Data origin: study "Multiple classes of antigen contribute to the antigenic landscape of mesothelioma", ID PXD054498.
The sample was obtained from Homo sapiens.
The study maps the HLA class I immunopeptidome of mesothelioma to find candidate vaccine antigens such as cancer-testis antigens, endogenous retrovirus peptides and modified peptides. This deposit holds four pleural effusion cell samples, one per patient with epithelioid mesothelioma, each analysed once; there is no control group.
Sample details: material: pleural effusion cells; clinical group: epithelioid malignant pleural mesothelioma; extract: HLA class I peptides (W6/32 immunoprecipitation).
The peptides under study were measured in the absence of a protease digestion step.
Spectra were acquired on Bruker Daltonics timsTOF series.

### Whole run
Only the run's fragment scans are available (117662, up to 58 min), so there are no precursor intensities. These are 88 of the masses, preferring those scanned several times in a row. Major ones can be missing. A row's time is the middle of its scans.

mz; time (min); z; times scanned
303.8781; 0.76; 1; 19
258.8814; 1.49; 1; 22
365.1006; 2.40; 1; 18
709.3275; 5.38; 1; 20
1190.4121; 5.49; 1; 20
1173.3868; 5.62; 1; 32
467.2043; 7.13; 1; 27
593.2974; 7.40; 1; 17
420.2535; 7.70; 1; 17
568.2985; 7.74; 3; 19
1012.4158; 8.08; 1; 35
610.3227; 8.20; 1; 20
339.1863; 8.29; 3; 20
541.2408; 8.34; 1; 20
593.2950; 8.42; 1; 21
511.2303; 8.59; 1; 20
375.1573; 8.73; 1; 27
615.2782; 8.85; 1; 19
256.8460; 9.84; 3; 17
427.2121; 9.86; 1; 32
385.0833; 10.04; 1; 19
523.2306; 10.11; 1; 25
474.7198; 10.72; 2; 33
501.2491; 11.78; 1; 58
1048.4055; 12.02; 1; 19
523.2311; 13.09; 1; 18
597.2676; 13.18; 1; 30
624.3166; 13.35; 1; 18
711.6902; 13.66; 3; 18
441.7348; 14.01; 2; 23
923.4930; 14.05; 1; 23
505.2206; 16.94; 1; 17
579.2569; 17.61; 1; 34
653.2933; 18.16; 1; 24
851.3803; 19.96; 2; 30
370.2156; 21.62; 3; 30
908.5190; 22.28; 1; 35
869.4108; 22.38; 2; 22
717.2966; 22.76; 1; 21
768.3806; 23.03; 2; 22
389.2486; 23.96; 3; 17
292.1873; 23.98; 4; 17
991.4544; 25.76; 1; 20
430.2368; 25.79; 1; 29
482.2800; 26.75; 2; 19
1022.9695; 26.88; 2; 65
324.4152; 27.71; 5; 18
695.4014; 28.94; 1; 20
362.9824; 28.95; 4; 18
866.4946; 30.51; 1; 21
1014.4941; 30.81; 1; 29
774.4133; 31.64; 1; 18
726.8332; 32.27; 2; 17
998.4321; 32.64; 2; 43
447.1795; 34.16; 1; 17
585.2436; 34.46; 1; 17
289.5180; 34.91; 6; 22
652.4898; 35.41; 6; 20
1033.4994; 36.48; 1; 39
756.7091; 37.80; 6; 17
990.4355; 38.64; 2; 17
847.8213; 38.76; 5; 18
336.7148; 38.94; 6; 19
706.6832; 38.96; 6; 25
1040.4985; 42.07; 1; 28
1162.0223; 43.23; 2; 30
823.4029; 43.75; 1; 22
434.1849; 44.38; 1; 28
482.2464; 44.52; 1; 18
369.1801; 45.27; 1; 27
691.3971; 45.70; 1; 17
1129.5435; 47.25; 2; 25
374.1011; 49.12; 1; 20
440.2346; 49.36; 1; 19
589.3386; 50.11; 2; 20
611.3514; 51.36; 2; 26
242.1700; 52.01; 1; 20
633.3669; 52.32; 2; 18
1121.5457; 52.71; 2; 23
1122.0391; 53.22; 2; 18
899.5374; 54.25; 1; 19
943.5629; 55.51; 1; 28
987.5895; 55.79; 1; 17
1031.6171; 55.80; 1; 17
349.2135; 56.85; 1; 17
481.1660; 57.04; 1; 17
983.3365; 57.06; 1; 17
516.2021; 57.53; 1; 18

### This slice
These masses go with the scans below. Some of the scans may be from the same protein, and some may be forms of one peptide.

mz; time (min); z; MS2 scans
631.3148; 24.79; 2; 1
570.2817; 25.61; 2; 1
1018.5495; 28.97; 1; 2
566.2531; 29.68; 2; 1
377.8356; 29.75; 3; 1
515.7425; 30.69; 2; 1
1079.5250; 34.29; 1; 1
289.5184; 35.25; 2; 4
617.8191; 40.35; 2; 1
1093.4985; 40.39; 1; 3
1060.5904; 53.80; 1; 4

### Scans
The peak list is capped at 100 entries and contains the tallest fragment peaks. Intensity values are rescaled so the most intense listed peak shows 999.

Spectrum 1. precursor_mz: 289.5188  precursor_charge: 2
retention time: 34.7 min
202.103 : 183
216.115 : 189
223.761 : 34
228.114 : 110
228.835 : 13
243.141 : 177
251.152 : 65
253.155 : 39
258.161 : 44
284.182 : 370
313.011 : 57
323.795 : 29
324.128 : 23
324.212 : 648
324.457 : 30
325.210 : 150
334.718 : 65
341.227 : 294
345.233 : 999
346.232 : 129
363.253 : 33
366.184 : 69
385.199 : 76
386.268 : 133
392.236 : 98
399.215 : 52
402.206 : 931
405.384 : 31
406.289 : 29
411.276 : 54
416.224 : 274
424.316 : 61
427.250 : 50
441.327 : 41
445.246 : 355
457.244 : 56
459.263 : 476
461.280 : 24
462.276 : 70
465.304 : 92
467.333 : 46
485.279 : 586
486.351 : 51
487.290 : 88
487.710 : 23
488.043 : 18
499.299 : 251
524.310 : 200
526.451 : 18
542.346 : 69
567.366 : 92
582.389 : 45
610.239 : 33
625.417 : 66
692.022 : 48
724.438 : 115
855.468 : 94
Likeliest peptide: no peptide assigned

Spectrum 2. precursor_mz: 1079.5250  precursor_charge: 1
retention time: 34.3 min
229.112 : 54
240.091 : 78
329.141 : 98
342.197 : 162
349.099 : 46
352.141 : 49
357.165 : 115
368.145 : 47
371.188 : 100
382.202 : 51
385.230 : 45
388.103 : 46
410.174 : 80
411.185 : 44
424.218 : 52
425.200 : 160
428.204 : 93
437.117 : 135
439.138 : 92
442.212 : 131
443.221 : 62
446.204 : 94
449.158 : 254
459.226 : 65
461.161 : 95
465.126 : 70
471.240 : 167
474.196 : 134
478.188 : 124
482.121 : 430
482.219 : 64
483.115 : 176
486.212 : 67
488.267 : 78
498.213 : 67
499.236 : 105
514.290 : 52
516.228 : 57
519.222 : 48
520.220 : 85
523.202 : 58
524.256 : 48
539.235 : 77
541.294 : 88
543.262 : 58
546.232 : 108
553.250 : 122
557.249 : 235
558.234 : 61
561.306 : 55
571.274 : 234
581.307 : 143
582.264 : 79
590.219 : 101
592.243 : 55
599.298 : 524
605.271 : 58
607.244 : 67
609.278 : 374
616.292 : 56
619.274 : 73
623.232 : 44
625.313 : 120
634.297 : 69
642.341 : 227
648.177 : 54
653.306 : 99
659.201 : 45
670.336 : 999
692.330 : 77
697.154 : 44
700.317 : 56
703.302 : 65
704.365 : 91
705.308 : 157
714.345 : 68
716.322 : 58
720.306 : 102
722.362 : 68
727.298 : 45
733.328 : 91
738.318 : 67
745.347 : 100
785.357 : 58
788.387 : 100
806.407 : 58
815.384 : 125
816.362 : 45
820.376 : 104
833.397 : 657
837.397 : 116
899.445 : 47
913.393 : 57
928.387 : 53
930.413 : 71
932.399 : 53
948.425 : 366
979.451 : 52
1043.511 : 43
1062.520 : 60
Likeliest peptide: LEVEQAYDL
Estimated probability: 0.99
Interpreted peaks: y2-H2O = 229.112, internal EQA = 329.141, b3 = 342.197, internal VEQA = 428.204, b4 = 471.240, internal QAYD = 478.188, internal EVEQ = 486.212, b5-NH3 = 582.264, b5 = 599.298, y5 = 609.278, a6 = 642.341, b6-NH3 = 653.306, b6 = 670.336, y6-H2O = 720.306, y6 = 738.318, b7-H2O = 815.384, b7-NH3 = 816.362, y7-NH3 = 820.376, b7 = 833.397, y7 = 837.397, b8-H2O = 930.413, b8 = 948.425

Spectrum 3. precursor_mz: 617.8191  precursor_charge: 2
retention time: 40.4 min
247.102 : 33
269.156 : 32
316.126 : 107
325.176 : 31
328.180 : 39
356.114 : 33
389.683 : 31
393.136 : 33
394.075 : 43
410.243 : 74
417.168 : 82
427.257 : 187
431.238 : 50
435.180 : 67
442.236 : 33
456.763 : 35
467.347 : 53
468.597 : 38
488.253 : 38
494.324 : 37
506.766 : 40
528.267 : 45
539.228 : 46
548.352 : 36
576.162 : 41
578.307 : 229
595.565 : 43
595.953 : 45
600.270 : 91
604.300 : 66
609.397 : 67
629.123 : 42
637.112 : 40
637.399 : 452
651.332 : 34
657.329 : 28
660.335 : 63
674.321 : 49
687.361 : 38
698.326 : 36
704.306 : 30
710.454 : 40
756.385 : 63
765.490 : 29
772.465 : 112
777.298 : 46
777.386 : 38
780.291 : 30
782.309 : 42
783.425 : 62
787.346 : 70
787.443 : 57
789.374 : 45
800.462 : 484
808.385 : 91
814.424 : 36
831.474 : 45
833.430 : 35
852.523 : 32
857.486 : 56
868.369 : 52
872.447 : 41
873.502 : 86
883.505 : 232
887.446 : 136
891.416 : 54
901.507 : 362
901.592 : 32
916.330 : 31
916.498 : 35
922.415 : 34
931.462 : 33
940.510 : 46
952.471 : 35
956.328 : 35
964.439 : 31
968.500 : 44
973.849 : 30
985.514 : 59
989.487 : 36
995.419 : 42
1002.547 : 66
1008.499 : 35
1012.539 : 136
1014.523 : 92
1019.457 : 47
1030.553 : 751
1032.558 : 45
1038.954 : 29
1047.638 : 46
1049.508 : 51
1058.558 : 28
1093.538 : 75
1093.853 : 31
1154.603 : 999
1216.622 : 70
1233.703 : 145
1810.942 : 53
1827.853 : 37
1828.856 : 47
Likeliest peptide: KLANPLYTEW
Estimated probability: 0.99
Interpreted peaks: y2-H2O = 316.126, b4-NH3 = 410.243, y3-H2O = 417.168, b4 = 427.257, y3 = 435.180, internal NPLY = 488.253, b9-H2O(2+) = 506.766, internal PLYTE = 604.300, a6 = 609.397, b6 = 637.399, a7 = 772.465, b7-NH3 = 783.425, b7 = 800.462, y6 = 808.385, a8 = 873.502, b8-H2O = 883.505, b8 = 901.507, y7 = 922.415, a9 = 1002.547, b9-H2O = 1012.539, b9 = 1030.553

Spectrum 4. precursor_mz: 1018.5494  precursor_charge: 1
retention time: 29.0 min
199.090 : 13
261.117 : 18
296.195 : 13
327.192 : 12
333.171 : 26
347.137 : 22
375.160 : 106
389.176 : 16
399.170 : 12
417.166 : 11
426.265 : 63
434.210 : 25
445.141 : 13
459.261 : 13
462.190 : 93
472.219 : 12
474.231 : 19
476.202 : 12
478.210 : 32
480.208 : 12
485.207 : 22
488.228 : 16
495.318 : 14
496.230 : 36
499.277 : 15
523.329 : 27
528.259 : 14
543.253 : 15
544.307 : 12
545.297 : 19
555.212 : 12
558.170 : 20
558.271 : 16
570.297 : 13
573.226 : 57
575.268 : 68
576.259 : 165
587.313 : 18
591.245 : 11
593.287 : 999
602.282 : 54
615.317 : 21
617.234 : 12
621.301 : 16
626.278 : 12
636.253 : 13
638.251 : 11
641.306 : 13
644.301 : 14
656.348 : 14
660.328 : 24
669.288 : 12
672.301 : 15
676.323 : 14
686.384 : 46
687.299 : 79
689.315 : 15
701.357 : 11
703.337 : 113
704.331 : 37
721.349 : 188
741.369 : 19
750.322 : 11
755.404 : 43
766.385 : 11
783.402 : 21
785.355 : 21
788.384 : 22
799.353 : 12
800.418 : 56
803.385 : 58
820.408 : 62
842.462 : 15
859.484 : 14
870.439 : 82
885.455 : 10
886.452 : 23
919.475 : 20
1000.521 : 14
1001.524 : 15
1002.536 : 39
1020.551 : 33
Likeliest peptide: VVVQPYNSL
Estimated probability: 0.99
Interpreted peaks: internal PY = 261.117, y3 = 333.171, internal PYN = 375.160, internal QPY = 389.176, b4 = 426.265, internal PYNS = 462.190, a5 = 495.318, y4 = 496.230, b5 = 523.329, y5-H2O = 575.268, y5-NH3 = 576.259, y5 = 593.287, b6 = 686.384, y6-H2O = 703.337, y6-NH3 = 704.331, y6 = 721.349, b7-NH3 = 783.402, b7 = 800.418, y7-NH3 = 803.385, y7 = 820.408, b8-NH3 = 870.439, y8 = 919.475, precursor-H2O = 1000.521, precursor-NH3 = 1001.524

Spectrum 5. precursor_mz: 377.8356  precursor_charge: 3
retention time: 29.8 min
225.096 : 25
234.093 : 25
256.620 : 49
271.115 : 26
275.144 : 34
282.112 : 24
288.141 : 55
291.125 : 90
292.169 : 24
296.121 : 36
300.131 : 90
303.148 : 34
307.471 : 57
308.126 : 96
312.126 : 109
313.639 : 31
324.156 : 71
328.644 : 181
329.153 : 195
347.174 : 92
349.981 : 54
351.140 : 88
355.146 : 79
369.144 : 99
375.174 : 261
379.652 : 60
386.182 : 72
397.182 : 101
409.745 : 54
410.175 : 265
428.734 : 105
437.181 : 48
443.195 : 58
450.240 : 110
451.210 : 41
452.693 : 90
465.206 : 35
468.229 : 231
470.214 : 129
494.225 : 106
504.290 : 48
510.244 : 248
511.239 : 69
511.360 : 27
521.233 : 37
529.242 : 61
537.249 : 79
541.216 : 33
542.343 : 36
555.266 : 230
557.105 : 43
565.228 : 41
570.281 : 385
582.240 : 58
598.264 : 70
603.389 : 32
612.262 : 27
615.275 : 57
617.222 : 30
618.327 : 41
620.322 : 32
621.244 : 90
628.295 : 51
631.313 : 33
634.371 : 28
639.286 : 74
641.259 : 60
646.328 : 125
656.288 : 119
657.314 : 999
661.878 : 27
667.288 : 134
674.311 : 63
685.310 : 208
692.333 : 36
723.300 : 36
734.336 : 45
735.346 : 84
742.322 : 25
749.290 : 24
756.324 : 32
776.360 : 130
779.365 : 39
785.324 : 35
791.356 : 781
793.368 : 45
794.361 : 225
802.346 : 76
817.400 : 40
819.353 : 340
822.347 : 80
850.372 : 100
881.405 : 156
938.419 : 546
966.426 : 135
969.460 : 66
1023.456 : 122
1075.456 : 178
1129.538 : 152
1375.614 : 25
Likeliest peptide: GSHSMRYFF
Estimated probability: 0.99
Interpreted peaks: b3 = 282.112, b6(2+) = 328.644, b4-H2O = 351.140, b4 = 369.144, b7(2+) = 410.175, y7(2+) = 494.225, y8-NH3(2+) = 529.242, y4-NH3 = 615.275, a6 = 628.295, b6-NH3 = 639.286, b6 = 656.288, a7 = 791.356, b7-NH3 = 802.346, b7 = 819.353, y6 = 850.372, a8 = 938.419, b8 = 966.426, y7-H2O = 969.460

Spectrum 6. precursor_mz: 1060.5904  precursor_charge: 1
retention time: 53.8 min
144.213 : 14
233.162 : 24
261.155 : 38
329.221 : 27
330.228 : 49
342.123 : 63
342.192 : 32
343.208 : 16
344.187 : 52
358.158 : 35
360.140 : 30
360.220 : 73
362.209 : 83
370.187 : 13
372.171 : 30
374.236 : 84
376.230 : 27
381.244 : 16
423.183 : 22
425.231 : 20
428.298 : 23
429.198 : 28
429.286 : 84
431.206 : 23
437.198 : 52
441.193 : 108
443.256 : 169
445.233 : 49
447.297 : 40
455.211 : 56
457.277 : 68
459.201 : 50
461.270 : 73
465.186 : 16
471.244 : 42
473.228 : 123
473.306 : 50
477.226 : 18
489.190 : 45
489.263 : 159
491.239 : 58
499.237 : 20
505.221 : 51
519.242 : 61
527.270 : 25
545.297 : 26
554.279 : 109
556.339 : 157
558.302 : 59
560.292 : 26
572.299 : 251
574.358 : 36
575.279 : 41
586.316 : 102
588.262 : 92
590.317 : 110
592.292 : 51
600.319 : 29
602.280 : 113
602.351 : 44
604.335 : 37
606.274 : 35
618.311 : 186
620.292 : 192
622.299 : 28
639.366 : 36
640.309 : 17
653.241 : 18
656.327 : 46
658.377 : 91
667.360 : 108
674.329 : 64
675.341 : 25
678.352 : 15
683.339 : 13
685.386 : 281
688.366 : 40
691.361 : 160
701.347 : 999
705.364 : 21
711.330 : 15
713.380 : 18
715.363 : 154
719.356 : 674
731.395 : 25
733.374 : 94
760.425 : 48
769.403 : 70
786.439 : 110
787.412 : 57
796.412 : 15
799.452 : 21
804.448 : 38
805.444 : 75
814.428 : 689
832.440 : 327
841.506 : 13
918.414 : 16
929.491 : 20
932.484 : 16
Likeliest peptide: FIVEETLPL
Estimated probability: 0.99
Interpreted peaks: a2 = 233.162, b2 = 261.155, internal EET-H2O = 342.123, internal VEE = 358.158, internal EET = 360.140, b3 = 360.220, internal VEET = 459.201, a4 = 461.270, b4-H2O = 471.244, b4 = 489.263, a5 = 590.317, b5-H2O = 600.319, b5 = 618.311, y6-H2O = 683.339, a6 = 691.361, y6 = 701.347, b6 = 719.356, a7 = 804.448, b7-H2O = 814.428, b7 = 832.440, b8 = 929.491

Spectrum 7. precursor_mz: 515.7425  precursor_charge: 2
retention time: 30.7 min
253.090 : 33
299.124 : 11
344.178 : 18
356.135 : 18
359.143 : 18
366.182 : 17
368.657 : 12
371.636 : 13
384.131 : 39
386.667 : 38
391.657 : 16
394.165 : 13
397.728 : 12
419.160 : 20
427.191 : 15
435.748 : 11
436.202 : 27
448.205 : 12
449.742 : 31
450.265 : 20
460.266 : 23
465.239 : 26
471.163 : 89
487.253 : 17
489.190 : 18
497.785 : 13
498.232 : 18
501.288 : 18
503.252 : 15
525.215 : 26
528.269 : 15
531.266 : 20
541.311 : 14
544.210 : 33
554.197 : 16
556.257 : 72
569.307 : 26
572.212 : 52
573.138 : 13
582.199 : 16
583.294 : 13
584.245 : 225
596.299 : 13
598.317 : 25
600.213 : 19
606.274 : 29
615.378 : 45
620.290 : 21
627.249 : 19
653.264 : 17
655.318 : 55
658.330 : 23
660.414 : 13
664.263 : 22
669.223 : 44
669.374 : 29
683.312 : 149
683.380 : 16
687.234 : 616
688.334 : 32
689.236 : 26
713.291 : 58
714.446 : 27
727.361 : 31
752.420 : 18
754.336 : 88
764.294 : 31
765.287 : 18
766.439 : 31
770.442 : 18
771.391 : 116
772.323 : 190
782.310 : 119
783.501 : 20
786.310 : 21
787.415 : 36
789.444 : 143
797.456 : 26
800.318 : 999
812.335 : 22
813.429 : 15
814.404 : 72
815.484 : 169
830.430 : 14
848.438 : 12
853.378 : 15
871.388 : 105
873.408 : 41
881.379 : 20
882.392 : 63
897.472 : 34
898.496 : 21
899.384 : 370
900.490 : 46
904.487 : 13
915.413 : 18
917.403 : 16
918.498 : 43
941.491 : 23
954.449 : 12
Likeliest peptide: SESMHDLVL
Estimated probability: 0.98
Interpreted peaks: internal HD = 253.090, internal SMH = 356.135, internal MHD = 384.131, b7-H2O(2+) = 391.657, internal HDLV = 465.239, internal SMHD = 471.163, a5 = 544.210, b5-H2O = 554.197, b5 = 572.212, b6-H2O = 669.223, b6 = 687.234, a7 = 772.323, b7-H2O = 782.310, b7 = 800.318, y7 = 814.404, a8 = 871.388, b8-H2O = 881.379, b8 = 899.384

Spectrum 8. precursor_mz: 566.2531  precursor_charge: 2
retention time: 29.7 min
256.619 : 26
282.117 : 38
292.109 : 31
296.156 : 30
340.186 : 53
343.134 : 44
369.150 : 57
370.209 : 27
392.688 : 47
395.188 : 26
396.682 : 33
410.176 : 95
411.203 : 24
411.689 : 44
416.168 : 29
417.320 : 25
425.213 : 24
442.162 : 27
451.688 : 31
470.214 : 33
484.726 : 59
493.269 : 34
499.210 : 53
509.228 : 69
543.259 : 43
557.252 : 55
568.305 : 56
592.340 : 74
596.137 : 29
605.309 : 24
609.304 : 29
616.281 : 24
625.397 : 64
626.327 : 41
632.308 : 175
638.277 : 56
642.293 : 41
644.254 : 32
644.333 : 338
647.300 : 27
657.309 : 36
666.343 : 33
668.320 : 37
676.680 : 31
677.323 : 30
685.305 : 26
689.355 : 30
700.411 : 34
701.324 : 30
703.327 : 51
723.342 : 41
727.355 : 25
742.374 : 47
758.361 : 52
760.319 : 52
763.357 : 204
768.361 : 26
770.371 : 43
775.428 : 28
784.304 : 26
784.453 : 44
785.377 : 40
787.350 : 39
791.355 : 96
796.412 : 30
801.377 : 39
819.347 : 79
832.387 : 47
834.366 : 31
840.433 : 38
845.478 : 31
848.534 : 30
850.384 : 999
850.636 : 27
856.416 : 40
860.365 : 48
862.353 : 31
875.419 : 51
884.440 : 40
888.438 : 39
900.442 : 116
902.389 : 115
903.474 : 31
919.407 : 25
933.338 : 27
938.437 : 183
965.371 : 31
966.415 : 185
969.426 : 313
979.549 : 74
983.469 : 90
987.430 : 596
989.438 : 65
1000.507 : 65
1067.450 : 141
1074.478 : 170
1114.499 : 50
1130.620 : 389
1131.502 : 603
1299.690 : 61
The same neutral mass as scan 5, at another charge and at about the same time. Recurring here: that scan's b3, b4, b7, b7(2+), b8 and y6.
Likeliest peptide: GSHSMRYFF
Estimated probability: 0.99
Interpreted peaks: b3 = 282.117, b4 = 369.150, b7(2+) = 410.176, precursor-H2O(2+) = 557.252, y4 = 632.308, b6-H2O = 638.277, y5 = 763.357, a7 = 791.355, b7 = 819.347, y6-H2O = 832.387, y6 = 850.384, b8 = 966.415, y7-H2O = 969.426, y7 = 987.430, y8 = 1074.478, precursor = 1131.502

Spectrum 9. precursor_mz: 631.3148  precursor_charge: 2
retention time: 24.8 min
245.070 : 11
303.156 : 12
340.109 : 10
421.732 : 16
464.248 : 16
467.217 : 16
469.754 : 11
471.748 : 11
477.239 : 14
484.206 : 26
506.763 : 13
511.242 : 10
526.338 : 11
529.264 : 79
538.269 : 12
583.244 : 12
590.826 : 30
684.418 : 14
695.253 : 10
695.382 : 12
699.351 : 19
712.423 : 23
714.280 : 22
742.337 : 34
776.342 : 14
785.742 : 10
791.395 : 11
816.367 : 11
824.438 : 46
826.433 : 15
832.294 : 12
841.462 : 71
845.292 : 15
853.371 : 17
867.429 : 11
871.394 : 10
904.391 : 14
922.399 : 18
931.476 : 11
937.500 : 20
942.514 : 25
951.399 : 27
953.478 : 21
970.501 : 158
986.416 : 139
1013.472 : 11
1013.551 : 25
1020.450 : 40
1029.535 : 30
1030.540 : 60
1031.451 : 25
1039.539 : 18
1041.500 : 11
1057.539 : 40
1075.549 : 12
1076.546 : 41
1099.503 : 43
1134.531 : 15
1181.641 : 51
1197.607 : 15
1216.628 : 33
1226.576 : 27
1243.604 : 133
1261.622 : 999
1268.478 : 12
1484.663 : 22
Likeliest peptide: KIRQWEESW
Estimated probability: 0.99
Interpreted peaks: b7-NH3(2+) = 477.239, b4 = 526.338, b8(2+) = 529.264, a5 = 684.418, b5-NH3 = 695.382, b5 = 712.423, b6-NH3 = 824.438, b6 = 841.462, a7 = 942.514, b7-NH3 = 953.478, b7 = 970.501, y7 = 1020.450, a8 = 1029.535, b8-H2O = 1039.539, b8 = 1057.539, precursor = 1261.622

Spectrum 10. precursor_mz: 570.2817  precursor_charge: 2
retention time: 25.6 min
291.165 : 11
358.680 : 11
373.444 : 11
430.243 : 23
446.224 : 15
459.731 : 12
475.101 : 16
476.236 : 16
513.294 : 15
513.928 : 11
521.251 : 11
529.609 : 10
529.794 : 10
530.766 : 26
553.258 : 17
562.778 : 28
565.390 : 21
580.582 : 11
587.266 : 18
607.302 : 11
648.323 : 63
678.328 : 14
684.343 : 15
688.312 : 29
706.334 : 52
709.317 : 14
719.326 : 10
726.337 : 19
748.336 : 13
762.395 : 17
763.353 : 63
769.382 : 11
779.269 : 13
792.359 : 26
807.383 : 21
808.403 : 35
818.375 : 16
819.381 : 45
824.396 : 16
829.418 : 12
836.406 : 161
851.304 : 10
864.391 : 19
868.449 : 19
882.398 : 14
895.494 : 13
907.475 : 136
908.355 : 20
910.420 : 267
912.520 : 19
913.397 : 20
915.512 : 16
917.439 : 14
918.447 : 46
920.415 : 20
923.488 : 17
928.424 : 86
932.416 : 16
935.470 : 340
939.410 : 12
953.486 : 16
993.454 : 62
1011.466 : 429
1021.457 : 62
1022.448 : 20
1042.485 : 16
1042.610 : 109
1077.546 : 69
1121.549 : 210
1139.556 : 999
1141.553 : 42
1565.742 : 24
Likeliest peptide: KTFDRGMVW
Estimated probability: 0.99
Interpreted peaks: b8-NH3(2+) = 459.731, y6 = 763.353, a7 = 808.403, b7-NH3 = 819.381, b7 = 836.406, a8 = 907.475, y7 = 910.420, b8-NH3 = 918.447, b8 = 935.470, y8-H2O = 993.454, y8 = 1011.466, precursor = 1139.556

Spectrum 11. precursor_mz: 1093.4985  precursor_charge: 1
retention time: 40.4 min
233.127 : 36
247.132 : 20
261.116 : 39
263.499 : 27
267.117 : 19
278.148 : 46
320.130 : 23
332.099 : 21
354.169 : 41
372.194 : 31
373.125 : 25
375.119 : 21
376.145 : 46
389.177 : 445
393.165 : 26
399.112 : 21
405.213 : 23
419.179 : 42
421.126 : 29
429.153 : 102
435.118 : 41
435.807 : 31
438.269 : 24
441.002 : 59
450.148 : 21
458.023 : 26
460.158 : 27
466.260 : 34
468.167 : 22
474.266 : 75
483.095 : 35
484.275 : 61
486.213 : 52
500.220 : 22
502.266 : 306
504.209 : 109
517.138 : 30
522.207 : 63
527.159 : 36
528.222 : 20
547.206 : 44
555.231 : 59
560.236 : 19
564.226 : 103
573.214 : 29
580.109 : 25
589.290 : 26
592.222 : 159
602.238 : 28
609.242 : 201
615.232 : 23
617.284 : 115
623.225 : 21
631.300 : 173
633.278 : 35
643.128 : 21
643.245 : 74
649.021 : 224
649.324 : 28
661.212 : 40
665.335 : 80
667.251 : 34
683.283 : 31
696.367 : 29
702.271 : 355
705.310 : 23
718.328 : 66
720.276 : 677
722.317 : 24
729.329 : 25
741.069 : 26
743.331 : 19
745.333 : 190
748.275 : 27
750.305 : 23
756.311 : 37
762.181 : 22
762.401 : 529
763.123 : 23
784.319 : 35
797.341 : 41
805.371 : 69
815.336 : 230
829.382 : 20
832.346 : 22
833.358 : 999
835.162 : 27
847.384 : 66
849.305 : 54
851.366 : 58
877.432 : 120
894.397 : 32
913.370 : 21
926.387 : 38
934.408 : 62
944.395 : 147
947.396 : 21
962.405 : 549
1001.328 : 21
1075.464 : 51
Likeliest peptide: SEDPYQLEL
Estimated probability: 0.99
Interpreted peaks: internal PY-CO = 233.127, internal PY = 261.116, b3 = 332.099, internal DPY = 376.145, internal PYQ = 389.177, internal YQL = 405.213, b4 = 429.153, y4-H2O = 484.275, y4 = 502.266, internal DPYQ = 504.209, a5 = 564.226, b5 = 592.222, internal PYQLE = 631.300, y5 = 665.335, b6-H2O = 702.271, b6 = 720.276, y6 = 762.401, a7 = 805.371, b7-H2O = 815.336, b7 = 833.358, y7 = 877.432, a8 = 934.408, b8-H2O = 944.395, b8 = 962.405, precursor-H2O = 1075.464

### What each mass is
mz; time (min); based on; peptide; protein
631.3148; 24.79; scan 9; KIRQWEESW; UNKL
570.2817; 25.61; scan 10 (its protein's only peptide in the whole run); KTFDRGMVW; SDHA (rests on one peptide)
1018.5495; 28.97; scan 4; VVVQPYNSL; TUBG1 (or a close relative)
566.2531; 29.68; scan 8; GSHSMRYFF; HLA-A
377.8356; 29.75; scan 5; GSHSMRYFF; HLA-A
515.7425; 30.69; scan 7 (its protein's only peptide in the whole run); SESMHDLVL; SCARA3 (rests on one peptide)
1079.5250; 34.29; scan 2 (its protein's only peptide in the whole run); LEVEQAYDL; PSMB5 (rests on one peptide)
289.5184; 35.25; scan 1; unknown; -
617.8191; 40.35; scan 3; KLANPLYTEW; KAT6A (or a close relative)
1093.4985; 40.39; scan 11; SEDPYQLEL; CREB3
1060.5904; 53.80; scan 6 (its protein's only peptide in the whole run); FIVEETLPL; ZNF460 (rests on one peptide)